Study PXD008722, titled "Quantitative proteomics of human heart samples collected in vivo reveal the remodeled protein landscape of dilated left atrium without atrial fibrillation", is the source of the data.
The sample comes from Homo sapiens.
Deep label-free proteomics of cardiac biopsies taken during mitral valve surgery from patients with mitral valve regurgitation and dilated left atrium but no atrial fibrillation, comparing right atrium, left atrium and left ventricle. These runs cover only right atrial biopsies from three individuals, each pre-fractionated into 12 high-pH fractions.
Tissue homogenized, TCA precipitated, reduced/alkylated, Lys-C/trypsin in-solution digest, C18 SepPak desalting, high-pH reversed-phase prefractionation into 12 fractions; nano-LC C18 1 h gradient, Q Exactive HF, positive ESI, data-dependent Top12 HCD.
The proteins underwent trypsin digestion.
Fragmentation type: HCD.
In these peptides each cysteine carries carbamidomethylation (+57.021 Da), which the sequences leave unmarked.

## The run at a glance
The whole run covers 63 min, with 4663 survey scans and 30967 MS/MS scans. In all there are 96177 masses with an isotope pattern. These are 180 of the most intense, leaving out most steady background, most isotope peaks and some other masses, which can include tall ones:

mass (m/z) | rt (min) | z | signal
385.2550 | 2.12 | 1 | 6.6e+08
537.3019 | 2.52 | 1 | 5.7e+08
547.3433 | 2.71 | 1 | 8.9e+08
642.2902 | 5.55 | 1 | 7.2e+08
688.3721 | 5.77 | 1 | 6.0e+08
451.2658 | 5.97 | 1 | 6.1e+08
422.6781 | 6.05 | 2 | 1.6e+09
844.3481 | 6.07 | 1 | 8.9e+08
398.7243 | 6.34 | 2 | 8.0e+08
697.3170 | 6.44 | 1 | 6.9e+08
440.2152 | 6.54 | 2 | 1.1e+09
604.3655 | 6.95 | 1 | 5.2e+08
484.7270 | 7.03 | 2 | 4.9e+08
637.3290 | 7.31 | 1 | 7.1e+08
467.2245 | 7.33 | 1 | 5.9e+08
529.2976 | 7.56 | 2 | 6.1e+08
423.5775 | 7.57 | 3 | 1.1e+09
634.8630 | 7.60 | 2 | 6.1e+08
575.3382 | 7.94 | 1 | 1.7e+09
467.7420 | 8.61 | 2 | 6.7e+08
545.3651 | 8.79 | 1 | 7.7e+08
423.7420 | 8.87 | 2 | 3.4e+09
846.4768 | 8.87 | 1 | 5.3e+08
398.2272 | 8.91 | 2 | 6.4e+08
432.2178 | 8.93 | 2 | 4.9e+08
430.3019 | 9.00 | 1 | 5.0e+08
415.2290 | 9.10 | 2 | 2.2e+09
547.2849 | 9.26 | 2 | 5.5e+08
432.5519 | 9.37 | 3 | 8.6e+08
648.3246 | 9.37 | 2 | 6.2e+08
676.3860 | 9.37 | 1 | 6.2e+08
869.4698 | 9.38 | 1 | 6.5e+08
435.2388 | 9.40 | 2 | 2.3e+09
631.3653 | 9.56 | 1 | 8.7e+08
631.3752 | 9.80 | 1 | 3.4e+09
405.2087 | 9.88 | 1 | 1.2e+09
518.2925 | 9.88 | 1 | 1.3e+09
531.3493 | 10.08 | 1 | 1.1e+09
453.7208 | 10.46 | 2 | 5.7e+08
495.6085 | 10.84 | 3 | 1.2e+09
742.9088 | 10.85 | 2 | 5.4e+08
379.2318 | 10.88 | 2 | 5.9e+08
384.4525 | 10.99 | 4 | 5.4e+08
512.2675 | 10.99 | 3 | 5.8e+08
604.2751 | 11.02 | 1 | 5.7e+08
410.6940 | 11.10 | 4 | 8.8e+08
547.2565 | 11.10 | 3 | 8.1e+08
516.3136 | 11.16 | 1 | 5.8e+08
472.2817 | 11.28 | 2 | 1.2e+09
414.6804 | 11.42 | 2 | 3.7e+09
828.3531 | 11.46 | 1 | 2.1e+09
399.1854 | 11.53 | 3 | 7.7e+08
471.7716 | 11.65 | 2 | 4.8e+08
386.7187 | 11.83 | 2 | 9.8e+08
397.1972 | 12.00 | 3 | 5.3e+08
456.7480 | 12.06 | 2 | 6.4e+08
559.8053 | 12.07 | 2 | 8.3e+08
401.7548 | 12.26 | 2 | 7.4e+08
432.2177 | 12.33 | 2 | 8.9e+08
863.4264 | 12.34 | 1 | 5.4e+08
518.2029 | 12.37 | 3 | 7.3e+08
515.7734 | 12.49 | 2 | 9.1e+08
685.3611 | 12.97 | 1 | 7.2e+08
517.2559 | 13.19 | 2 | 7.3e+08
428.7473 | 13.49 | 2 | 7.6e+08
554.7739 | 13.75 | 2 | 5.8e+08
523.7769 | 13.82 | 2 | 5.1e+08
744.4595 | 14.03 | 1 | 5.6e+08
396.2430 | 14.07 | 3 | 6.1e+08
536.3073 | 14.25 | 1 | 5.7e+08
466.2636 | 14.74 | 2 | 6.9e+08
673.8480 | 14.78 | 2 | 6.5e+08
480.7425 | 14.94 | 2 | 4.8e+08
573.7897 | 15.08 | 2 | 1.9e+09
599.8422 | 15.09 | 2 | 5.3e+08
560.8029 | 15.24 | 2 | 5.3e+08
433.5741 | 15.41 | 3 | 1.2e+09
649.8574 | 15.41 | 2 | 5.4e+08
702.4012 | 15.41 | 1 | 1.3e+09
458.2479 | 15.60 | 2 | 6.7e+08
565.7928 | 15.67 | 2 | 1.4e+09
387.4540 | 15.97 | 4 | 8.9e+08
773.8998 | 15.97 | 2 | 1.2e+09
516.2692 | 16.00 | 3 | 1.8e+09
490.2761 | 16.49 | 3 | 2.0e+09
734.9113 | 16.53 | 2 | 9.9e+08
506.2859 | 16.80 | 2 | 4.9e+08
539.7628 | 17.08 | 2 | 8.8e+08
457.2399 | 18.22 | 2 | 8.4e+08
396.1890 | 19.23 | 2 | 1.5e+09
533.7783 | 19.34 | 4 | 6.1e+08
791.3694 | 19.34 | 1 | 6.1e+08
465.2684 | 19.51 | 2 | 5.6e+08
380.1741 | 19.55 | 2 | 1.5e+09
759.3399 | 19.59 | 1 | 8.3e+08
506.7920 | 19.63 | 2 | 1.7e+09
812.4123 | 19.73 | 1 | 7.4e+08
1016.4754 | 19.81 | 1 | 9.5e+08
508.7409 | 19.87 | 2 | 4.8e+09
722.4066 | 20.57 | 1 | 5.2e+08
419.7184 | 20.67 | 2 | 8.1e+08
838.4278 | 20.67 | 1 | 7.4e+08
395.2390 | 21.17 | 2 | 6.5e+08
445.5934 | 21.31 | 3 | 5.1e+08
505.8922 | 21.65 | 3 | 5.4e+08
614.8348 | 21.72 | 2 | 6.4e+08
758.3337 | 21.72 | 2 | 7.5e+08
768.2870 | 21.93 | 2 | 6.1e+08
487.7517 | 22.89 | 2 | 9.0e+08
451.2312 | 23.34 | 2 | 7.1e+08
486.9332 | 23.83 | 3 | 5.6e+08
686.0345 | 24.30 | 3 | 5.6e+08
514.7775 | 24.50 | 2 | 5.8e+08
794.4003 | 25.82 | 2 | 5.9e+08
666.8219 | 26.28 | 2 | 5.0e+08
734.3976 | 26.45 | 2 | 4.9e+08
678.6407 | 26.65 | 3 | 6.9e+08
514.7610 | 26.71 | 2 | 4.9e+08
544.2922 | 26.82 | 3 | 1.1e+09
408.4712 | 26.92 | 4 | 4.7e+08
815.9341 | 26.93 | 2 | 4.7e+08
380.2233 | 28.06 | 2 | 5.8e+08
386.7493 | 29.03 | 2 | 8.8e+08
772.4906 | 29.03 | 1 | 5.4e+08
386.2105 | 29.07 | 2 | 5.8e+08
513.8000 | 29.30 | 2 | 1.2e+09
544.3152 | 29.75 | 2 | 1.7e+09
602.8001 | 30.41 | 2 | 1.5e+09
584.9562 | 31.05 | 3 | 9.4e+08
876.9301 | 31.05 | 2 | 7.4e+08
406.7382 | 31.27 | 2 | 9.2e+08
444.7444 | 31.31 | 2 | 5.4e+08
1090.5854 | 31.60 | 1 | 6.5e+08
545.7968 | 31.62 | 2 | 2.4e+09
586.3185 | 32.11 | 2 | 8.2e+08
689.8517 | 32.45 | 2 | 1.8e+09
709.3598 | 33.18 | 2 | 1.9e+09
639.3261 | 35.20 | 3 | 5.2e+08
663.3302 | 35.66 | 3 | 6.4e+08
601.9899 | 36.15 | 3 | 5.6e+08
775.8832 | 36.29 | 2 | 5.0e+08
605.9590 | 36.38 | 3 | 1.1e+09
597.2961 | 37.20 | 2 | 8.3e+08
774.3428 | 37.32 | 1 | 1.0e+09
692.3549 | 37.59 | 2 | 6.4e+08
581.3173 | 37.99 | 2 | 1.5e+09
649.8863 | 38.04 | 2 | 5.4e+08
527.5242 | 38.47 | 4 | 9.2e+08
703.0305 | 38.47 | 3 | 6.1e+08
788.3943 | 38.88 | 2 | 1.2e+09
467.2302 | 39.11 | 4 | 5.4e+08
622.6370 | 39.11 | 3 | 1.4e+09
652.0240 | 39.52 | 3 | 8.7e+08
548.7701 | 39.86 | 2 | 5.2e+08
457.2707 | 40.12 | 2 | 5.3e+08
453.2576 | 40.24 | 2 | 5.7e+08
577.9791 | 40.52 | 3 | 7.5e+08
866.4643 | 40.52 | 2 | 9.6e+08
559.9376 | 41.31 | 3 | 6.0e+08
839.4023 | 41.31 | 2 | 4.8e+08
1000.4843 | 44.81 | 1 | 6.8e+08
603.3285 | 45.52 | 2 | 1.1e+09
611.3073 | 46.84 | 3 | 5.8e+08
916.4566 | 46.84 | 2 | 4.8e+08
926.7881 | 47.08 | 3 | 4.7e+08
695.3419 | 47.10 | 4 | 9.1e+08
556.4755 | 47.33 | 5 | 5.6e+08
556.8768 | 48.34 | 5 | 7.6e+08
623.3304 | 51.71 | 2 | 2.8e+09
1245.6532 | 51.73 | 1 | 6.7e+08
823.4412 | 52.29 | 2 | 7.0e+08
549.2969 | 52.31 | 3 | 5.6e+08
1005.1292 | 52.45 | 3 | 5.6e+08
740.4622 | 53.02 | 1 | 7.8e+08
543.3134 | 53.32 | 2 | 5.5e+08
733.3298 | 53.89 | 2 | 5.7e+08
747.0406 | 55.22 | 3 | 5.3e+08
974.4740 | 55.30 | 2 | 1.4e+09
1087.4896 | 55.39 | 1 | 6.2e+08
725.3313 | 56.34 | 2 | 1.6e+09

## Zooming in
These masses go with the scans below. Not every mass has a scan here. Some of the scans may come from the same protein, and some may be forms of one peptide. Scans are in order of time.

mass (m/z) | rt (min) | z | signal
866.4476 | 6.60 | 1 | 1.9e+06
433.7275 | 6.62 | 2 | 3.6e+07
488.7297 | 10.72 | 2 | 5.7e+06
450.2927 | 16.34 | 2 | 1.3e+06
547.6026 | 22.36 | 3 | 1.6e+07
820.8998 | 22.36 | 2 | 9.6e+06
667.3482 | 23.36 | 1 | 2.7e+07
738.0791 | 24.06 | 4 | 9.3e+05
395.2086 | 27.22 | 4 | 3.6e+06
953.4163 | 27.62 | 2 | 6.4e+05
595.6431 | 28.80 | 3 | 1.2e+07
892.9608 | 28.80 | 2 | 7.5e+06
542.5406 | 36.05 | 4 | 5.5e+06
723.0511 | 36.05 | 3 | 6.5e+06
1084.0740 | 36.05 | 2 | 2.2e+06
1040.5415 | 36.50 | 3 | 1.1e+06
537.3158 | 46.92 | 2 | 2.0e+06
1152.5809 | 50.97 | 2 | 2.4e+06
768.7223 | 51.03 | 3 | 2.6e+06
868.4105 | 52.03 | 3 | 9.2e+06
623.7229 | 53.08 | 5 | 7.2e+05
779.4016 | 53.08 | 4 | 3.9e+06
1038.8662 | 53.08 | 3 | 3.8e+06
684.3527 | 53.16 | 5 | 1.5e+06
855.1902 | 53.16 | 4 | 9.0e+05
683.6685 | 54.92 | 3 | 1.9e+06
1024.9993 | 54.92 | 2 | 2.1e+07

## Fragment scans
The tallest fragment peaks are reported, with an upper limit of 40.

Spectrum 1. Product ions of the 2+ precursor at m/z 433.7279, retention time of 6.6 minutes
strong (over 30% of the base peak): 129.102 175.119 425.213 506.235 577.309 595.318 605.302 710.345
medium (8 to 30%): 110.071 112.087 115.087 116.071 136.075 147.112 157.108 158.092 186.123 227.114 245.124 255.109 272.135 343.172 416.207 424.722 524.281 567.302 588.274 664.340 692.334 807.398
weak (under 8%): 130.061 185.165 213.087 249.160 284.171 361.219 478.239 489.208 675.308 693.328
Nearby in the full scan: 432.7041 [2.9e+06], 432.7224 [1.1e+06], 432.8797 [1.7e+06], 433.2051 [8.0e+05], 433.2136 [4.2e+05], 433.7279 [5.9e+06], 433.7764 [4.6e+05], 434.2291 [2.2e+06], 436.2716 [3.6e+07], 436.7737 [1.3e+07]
Ions assigned:
112.087: R-NH3 immonium
136.075: Y immonium
157.108: y1-H2O+
158.092: y1-NH3+
175.119: y1+
245.124: y2-NH3+
255.109: b2-NH3+
272.135: b2+
343.172: b3+
361.219: y3+
424.722: precursor-H2O++
425.213: precursor-NH3++
478.239: a4+
489.208: b4-NH3+
506.235: b4+
524.281: y4+
577.309: y5-H2O+
588.274: b5-NH3+
595.318: y5+
605.302: b5+
664.340: a6+
675.308: b6-NH3+
692.334: b6+
710.345: y6+
First choice: RDAYVSR
Chance of being right: 0.99
Not ruled out: none close

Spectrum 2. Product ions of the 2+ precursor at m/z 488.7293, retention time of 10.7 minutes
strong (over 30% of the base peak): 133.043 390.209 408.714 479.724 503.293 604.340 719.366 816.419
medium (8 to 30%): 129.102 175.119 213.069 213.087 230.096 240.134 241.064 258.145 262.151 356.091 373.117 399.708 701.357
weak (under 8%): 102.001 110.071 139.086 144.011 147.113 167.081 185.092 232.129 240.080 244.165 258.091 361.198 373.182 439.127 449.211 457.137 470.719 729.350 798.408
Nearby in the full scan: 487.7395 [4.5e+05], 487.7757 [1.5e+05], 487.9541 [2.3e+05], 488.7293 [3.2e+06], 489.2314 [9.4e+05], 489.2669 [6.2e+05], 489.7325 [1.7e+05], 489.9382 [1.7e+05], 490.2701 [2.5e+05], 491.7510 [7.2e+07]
Ions assigned:
133.043: a1+
175.119: y1+
185.092: internal PD-CO
213.087: internal PD
230.096: a2+
240.080: b2-H2O+
258.091: b2+
262.151: y2+
373.117: b3+
373.182: y3-NH3+
390.209: y3+
399.708: y7-H2O++
408.714: y7++
479.724: precursor-H2O++
503.293: y4+
604.340: y5+
701.357: y6-H2O+
719.366: y6+
798.408: y7-H2O+
816.419: y7+
First choice: CPDTLQSR
Chance of being right: 0.99
Not ruled out: none close

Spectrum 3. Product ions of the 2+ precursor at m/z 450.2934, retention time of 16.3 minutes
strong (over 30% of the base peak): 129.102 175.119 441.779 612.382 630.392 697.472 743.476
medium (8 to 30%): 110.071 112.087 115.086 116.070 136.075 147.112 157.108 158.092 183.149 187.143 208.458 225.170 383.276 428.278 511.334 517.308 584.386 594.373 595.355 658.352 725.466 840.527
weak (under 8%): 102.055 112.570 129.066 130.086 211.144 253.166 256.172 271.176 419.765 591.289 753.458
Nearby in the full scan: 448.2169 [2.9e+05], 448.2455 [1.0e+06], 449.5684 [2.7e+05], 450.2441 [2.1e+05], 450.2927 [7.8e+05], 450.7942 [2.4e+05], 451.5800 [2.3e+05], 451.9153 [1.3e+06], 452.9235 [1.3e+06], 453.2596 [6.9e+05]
Ions assigned:
112.087: R-NH3 immonium
157.108: y1-H2O+
158.092: y1-NH3+
175.119: y1+
253.166: b2-NH3+
256.172: b4++
271.176: y2-NH3+
383.276: b3+
441.779: precursor-NH3++
511.334: b4+
517.308: y4+
584.386: a5+
594.373: b5-H2O+
595.355: b5-NH3+
612.382: b5+
630.392: y5+
697.472: a6+
725.466: b6+
743.476: y6+
First choice: RILQTIR
Chance of being right: 0.99
Not ruled out: none close

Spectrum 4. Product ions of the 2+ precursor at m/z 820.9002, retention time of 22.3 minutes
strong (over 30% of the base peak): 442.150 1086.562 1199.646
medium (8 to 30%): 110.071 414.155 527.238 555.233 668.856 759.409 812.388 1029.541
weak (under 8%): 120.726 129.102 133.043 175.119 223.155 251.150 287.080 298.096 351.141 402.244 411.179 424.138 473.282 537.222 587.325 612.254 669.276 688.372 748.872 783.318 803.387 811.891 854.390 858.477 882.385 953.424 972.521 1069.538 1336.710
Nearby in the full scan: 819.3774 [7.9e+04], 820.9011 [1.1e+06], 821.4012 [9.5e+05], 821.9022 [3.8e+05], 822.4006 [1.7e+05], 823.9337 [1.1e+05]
Ions assigned:
110.071: H immonium
133.043: C(cam) immonium
175.119: y1+
223.155: internal HI-CO
251.150: internal HI
287.080: b3-H2O+
298.096: internal CH
402.244: y4+
411.179: internal CHI
414.155: a4+
424.138: b4-H2O+
442.150: b4+
473.282: y5+
527.238: a5+
537.222: b5-H2O+
555.233: b5+
587.325: y6+
612.254: b6+
668.856: y14++
669.276: b7+
688.372: y7+
748.872: y15++
759.409: y8+
783.318: b8+
811.891: precursor-H2O++
812.388: precursor-NH3++
854.390: a9+
858.477: y9+
882.385: b9+
953.424: b10+
972.521: y10+
1029.541: y11+
1069.538: y12-NH3+
1086.562: y12+
1199.646: y13+
1336.710: y14+
First choice: GSCHIGGNVATNAGGLR
Chance of being right: 0.99
Not ruled out: none close

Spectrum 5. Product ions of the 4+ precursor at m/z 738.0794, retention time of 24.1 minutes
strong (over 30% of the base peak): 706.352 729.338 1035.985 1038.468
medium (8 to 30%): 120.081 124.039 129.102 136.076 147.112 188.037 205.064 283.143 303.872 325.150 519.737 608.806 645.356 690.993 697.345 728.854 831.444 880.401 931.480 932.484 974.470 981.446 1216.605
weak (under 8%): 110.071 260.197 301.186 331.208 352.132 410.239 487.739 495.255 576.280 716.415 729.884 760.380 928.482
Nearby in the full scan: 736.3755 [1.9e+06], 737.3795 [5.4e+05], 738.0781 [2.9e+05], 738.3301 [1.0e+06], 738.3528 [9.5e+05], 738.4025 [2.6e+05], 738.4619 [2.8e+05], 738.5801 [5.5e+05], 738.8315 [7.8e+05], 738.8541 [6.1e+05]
Ions assigned:
110.071: H immonium
120.081: F immonium
129.102: y1-H2O+
136.076: Y immonium
147.112: y1+
205.064: b2+
352.132: b3+
690.993: y19+++
928.482: y8+
1035.985: y19++
First choice: GM[+15.9949]FYNSYPQQDGKSDGTETSTNLHQK
Chance of being right: 0.60
Not ruled out: something else (0.40)

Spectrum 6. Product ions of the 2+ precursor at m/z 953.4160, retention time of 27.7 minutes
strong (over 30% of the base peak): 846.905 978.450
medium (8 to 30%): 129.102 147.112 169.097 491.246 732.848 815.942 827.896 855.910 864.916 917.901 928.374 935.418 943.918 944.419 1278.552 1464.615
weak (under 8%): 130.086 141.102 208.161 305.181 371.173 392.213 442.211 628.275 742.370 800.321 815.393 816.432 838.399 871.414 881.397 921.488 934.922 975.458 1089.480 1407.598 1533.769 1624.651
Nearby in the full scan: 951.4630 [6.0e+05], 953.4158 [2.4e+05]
Ions assigned:
129.102: y1-H2O+
130.086: y1-NH3+
141.102: a2+
147.112: y1+
169.097: b2+
371.173: internal PLC
442.211: b4+
491.246: y4+
628.275: b6+
800.321: b8+
881.397: y8+
917.901: y17++
928.374: b9+
944.419: precursor-H2O++
978.450: y9+
1089.480: y10-NH3+
1278.552: y12+
1407.598: y13+
1464.615: y14+
1624.651: y15+
First choice: APLCGEGDQPGGFESQEK
Chance of being right: 0.99
Not ruled out: none close

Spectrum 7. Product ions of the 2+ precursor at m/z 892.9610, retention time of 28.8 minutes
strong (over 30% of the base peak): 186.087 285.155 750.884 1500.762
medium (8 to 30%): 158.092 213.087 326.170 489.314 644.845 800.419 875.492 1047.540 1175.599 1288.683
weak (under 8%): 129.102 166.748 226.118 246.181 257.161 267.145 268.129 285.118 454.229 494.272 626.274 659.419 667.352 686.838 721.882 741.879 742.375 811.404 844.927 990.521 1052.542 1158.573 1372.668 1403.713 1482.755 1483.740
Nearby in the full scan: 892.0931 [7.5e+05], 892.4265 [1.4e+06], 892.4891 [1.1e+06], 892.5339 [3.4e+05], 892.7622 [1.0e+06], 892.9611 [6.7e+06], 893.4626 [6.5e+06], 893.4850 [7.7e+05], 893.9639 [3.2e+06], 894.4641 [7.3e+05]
Ions assigned:
129.102: y1-H2O+
158.092: a2+
186.087: b2+
213.087: internal PD
257.161: a3+
267.145: b3-H2O+
268.129: b3-NH3+
285.155: b3+
326.170: internal PDI
454.229: internal PDIQ
489.314: y4+
626.274: internal PDIQGD
644.845: y12++
659.419: y6+
741.879: y14-H2O++
742.375: y14-NH3++
750.884: y14++
800.419: y15++
875.492: y8+
990.521: y9+
1047.540: y10+
1158.573: y11-NH3+
1175.599: y11+
1288.683: y12+
1403.713: y13+
1482.755: y14-H2O+
1483.740: y14-NH3+
1500.762: y14+
First choice: NAVPDIQGDSEAVSVRK
Chance of being right: 0.99
Not ruled out: none close

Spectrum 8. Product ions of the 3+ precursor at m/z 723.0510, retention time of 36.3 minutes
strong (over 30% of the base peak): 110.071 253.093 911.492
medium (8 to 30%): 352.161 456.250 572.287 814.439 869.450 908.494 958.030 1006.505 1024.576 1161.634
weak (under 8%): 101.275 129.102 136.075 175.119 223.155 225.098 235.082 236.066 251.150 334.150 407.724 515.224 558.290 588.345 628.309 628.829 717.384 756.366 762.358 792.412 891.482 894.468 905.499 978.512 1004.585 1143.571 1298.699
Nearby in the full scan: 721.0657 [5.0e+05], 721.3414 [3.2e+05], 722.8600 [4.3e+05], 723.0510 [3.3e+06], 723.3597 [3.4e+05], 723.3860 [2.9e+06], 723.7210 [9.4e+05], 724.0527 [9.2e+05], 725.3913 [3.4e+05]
Ions assigned:
110.071: H immonium
136.075: Y immonium
175.119: y1+
223.155: internal LH-CO
225.098: a2+
235.082: b2-H2O+
251.150: internal LH
253.093: b2+
334.150: b3-H2O+
352.161: b3+
407.724: y7++
456.250: y8++
515.224: b4+
572.287: b9++
588.345: y5+
628.309: b5+
628.829: b10++
717.384: y6+
756.366: b6+
814.439: y7+
869.450: b7+
894.468: y8-NH3+
908.494: y15++
911.492: y8+
958.030: y16++
978.512: a8+
1006.505: b8+
1024.576: y9+
1143.571: b9+
1161.634: y10+
1298.699: y11+
First choice: DHVYLQLHHLPPEQLATR
Chance of being right: 0.99
Not ruled out: none close

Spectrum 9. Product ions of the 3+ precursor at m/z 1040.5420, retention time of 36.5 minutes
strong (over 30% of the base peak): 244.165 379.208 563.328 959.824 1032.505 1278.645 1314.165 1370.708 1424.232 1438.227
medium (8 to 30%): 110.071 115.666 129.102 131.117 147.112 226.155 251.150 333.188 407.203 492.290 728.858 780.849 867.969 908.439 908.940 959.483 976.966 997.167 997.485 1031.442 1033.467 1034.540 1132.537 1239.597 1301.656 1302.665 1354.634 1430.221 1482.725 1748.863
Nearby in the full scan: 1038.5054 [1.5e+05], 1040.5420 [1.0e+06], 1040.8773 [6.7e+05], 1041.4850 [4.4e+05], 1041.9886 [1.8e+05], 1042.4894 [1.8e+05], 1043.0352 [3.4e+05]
Ions assigned:
110.071: H immonium
129.102: y1-H2O+
147.112: y1+
226.155: y2-H2O+
244.165: y2+
251.150: internal HL
379.208: b3+
492.290: b4+
563.328: b5+
867.969: y16++
959.824: y26+++
1034.540: precursor-NH3+++
1278.645: y23++
1314.165: y24++
1370.708: y25++
1430.221: y26-H2O++
1438.227: b26++
First choice: LQHLAPEELHTDRESPRPGPSMLPSVPK isolated at M+1
Chance of being right: 0.60
Not ruled out: something else (0.40)

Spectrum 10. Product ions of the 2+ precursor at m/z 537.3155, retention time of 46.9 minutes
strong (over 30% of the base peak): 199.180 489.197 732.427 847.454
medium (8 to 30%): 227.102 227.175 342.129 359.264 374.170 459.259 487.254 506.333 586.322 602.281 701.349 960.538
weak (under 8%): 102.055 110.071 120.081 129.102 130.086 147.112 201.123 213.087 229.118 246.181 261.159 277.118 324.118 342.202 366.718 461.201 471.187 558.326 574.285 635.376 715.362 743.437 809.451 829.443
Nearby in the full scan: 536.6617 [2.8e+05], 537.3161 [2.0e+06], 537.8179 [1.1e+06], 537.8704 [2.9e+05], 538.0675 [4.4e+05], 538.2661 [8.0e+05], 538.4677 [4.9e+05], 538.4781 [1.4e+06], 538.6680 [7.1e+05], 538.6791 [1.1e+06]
Ions assigned:
102.055: E immonium
120.081: F immonium
129.102: y1-H2O+
130.086: y1-NH3+
147.112: y1+
199.180: a2+
201.123: internal ID-CO
213.087: internal DP
227.102: internal PE
227.175: b2+
229.118: internal ID
246.181: y2+
261.159: internal FI
277.118: internal EF
324.118: internal DPE-H2O
342.129: internal DPE
342.202: b3+
359.264: y3+
366.718: y6++
374.170: internal PEF
487.254: internal PEFI
489.197: internal DPEF
506.333: y4+
586.322: internal PEFIV
635.376: y5+
715.362: b6+
732.427: y6+
829.443: y7-H2O+
847.454: y7+
960.538: y8+
First choice: IIDPEFIVK
Chance of being right: 0.99
Not ruled out: none close

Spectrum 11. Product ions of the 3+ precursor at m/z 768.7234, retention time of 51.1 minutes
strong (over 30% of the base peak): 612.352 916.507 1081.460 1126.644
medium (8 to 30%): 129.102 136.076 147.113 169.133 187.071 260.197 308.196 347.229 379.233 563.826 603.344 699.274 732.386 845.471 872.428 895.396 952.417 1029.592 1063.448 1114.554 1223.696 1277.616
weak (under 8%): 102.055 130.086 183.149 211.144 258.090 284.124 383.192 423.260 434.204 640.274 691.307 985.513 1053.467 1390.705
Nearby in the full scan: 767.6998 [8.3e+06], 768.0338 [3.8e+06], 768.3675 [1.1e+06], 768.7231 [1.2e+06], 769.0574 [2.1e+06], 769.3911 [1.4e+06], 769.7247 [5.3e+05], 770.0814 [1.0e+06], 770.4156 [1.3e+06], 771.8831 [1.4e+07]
Ions assigned:
102.055: E immonium
129.102: y1-H2O+
130.086: y1-NH3+
147.113: y1+
183.149: internal PL-CO
187.071: internal GE
211.144: internal PL
258.090: internal PC
260.197: y2+
284.124: internal PGE
308.196: internal PPL
347.229: y3+
379.233: internal PPLA
383.192: internal PVGE
563.826: y11++
603.344: y6+
612.352: y12++
640.274: internal PCPVGE
699.274: b7+
732.386: y7+
845.471: y8+
895.396: b9+
916.507: y9+
952.417: b10+
1029.592: y10+
1053.467: a11+
1063.448: b11-H2O+
1081.460: b11+
1126.644: y11+
1223.696: y12+
First choice: APGESPCPVGEPPLALENAASLK
Chance of being right: 0.99
Not ruled out: none close
Probable co-eluting peptide: GMLREDAVLEYLK, 2+, precursor 768.91. Ions: y3+ 423.260, b8+ 872.428, b9+ 985.513, b10+ 1114.554, b11+ 1277.616, b12+ 1390.705

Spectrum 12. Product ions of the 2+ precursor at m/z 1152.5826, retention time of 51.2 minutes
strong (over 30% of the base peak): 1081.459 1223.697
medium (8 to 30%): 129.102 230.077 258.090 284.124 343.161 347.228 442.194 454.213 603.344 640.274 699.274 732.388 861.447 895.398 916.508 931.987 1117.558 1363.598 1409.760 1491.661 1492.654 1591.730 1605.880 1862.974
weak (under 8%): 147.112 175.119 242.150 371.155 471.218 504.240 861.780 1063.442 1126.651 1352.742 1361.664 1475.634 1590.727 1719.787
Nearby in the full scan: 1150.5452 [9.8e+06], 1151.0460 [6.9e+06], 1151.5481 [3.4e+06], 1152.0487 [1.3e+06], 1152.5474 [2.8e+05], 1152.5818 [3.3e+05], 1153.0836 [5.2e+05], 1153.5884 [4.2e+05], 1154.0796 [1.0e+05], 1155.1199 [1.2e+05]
The same neutral mass as scan 11, at another charge and at about the same time. The peaks in common include scan 11's b11+, y1+, y3+, y6+, y7+, y9+, y11+ and y12+.
Ions assigned:
129.102: y1-H2O+
147.112: y1+
258.090: internal PC
284.124: internal PGE
347.228: y3+
371.155: internal PGES
442.194: b5+
454.213: internal PCPV
603.344: y6+
640.274: internal PCPVGE
699.274: b7+
732.388: y7+
895.398: b9+
916.508: y9+
931.987: y18++
1063.442: b11-H2O+
1081.459: b11+
1126.651: y11+
1223.697: y12+
1352.742: y13+
1409.760: y14+
1605.880: y16+
1862.974: y18+
First choice: APGESPCPVGEPPLALENAASLK
Chance of being right: 0.99
Not ruled out: none close

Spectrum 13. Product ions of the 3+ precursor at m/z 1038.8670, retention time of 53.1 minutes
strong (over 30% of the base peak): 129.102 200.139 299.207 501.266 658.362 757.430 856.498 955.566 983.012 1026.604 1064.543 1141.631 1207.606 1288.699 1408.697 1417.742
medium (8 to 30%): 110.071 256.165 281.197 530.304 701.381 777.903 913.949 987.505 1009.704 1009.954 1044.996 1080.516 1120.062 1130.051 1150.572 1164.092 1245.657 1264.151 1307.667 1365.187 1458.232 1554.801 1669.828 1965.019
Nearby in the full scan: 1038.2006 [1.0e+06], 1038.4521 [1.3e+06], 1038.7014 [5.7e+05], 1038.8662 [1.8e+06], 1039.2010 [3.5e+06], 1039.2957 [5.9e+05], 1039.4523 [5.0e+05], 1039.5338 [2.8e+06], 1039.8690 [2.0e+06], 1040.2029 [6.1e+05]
Ions assigned:
110.071: H immonium
200.139: b2+
256.165: internal VVG
281.197: b3-H2O+
299.207: b3+
501.266: b5+
530.304: y6+
658.362: y8+
701.381: b7+
757.430: y9+
777.903: y16++
856.498: y10+
913.949: b17++
955.566: y11+
983.012: y20++
987.505: b10+
1026.604: y12+
1044.996: b19++
1064.543: y21++
1080.516: b20++
1120.062: y22-NH3++
1130.051: b21++
1141.631: y13+
1150.572: b11+
1164.092: y23++
1207.606: y24++
1264.151: y25++
1288.699: y14+
1307.667: y26++
1365.187: y27++
1408.697: y28++
1417.742: y15+
1458.232: y29++
1554.801: y16+
1669.828: y17+
1965.019: y20+
First choice: AKVSDSISAQYPVVDHEFDAVVVGAGGAGLR
Chance of being right: 0.99
Not ruled out: none close

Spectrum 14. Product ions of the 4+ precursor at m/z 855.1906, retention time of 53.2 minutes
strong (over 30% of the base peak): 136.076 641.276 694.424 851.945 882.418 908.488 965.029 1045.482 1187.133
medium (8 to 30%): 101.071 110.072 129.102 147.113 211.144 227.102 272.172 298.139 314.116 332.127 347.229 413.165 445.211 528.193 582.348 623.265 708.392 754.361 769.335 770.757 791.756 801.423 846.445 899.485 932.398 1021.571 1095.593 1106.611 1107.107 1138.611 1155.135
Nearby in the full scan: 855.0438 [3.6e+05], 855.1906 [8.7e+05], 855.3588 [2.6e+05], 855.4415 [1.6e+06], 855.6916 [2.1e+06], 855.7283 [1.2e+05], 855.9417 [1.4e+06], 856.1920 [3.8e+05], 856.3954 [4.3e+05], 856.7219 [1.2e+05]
Ions assigned:
101.071: Q immonium
110.072: H immonium
129.102: y1-H2O+
136.076: Y immonium
147.113: y1+
211.144: b2+
227.102: internal PE
298.139: internal PEA
314.116: internal PSM[+15.9949]-H2O
332.127: internal PSM[+15.9949]
347.229: y3+
413.165: internal PEAD
445.211: internal PSM[+15.9949]L
528.193: internal PEADD
582.348: y10++
623.265: b6-H2O+
641.276: b6+
694.424: y6+
708.392: y12++
754.361: b7+
791.756: y21+++
801.423: y14++
851.945: y15++
882.418: b8+
899.485: y16-H2O++
908.488: y16++
965.029: y17++
1021.571: y18++
1045.482: b9+
1106.611: y20-CH4SO++
1107.107: y20-CH4SO++ 13C
1138.611: y20++
1155.135: y21-CH4SO++
1187.133: y21++
First choice: LPEADDIQYPSM[+15.9949]LLLTADHDDRVVPLHSLK
Chance of being right: 0.98
Not ruled out: none close

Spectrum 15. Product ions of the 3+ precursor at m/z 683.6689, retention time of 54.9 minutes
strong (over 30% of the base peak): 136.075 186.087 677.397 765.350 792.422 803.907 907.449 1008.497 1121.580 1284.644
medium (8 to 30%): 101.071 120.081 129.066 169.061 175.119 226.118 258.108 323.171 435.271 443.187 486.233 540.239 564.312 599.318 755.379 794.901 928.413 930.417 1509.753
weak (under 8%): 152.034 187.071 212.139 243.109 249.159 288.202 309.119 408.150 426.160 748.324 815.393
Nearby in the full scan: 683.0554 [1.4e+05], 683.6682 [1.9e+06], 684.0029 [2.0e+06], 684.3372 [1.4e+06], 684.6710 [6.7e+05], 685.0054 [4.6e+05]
Ions assigned:
101.071: Q immonium
120.081: F immonium
136.075: Y immonium
169.061: b2-NH3+
175.119: y1+
186.087: b2+
187.071: internal GE
226.118: internal PQ
243.109: b3+
258.108: internal GEA
288.202: y2+
323.171: internal PPQ
426.160: b5-NH3+
435.271: y3+
443.187: b5+
486.233: internal PPQY
540.239: b6+
564.312: y4+
599.318: internal PPQYL
677.397: y5+
748.324: b8-NH3+
755.379: y12++
765.350: b8+
792.422: y6+
794.901: y13-H2O++
803.907: y13++
907.449: y7+
928.413: b9+
1008.497: y8+
1121.580: y9+
1284.644: y10+
1509.753: y12+
First choice: GQGEAPPQYLTDDLEFLR
Chance of being right: 0.99
Not ruled out: none close

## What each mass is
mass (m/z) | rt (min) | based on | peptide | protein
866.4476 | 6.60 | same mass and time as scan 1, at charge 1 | RDAYVSR | GSR
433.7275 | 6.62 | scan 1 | RDAYVSR | GSR
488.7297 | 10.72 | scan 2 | CPDTLQSR | TACC2
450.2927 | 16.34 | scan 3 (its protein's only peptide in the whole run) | RILQTIR | LYRM2 (rests on one peptide)
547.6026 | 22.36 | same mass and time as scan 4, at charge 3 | GSCHIGGNVATNAGGLR | D2HGDH
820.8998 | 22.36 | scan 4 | GSCHIGGNVATNAGGLR | D2HGDH
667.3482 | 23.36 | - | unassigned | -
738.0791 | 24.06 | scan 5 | GM[+15.9949]FYNSYPQQDGKSDGTETSTNLHQK (uncertain) | PREP, if the peptide is right
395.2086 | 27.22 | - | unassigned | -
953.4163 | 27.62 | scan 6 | APLCGEGDQPGGFESQEK | TACC2
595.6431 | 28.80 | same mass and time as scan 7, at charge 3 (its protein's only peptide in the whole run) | NAVPDIQGDSEAVSVRK | PKIG (rests on one peptide)
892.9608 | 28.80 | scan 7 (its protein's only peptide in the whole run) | NAVPDIQGDSEAVSVRK | PKIG (rests on one peptide)
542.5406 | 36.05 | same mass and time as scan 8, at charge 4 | DHVYLQLHHLPPEQLATR | SDHA
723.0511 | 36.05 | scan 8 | DHVYLQLHHLPPEQLATR | SDHA
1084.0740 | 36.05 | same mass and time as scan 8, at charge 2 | DHVYLQLHHLPPEQLATR | SDHA
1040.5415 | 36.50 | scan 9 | LQHLAPEELHTDRESPRPGPSMLPSVPK isolated at M+1 (uncertain) | TACC2, if the peptide is right
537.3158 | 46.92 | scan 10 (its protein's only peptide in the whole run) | IIDPEFIVK | VIT (rests on one peptide)
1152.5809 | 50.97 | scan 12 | APGESPCPVGEPPLALENAASLK | TACC2
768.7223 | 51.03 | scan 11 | APGESPCPVGEPPLALENAASLK | TACC2
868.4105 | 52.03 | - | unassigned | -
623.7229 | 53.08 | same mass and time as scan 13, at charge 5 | AKVSDSISAQYPVVDHEFDAVVVGAGGAGLR | SDHA
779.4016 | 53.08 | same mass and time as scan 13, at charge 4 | AKVSDSISAQYPVVDHEFDAVVVGAGGAGLR | SDHA
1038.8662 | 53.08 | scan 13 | AKVSDSISAQYPVVDHEFDAVVVGAGGAGLR | SDHA
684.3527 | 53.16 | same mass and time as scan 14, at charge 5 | LPEADDIQYPSM[+15.9949]LLLTADHDDRVVPLHSLK | PREP
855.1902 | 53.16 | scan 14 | LPEADDIQYPSM[+15.9949]LLLTADHDDRVVPLHSLK | PREP
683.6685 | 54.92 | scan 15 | GQGEAPPQYLTDDLEFLR | TACC2
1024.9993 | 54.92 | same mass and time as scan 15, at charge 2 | GQGEAPPQYLTDDLEFLR | TACC2

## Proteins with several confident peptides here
- Scans 2, 6, 11, 12 and 15: 4 peptides of Transforming acidic coiled-coil-containing protein 2 (TACC2, O95359). These scans cover residues 211-228, 291-308, 697-704 and 1263-1285 of its 2948 residues. Scan 9 may belong here too.
- Scans 8 and 13: 2 peptides of Succinate dehydrogenase [ubiquinone] flavoprotein subunit, mitochondrial (SDHA, P31040). These scans cover residues 45-75 and 362-379 of its 664 residues.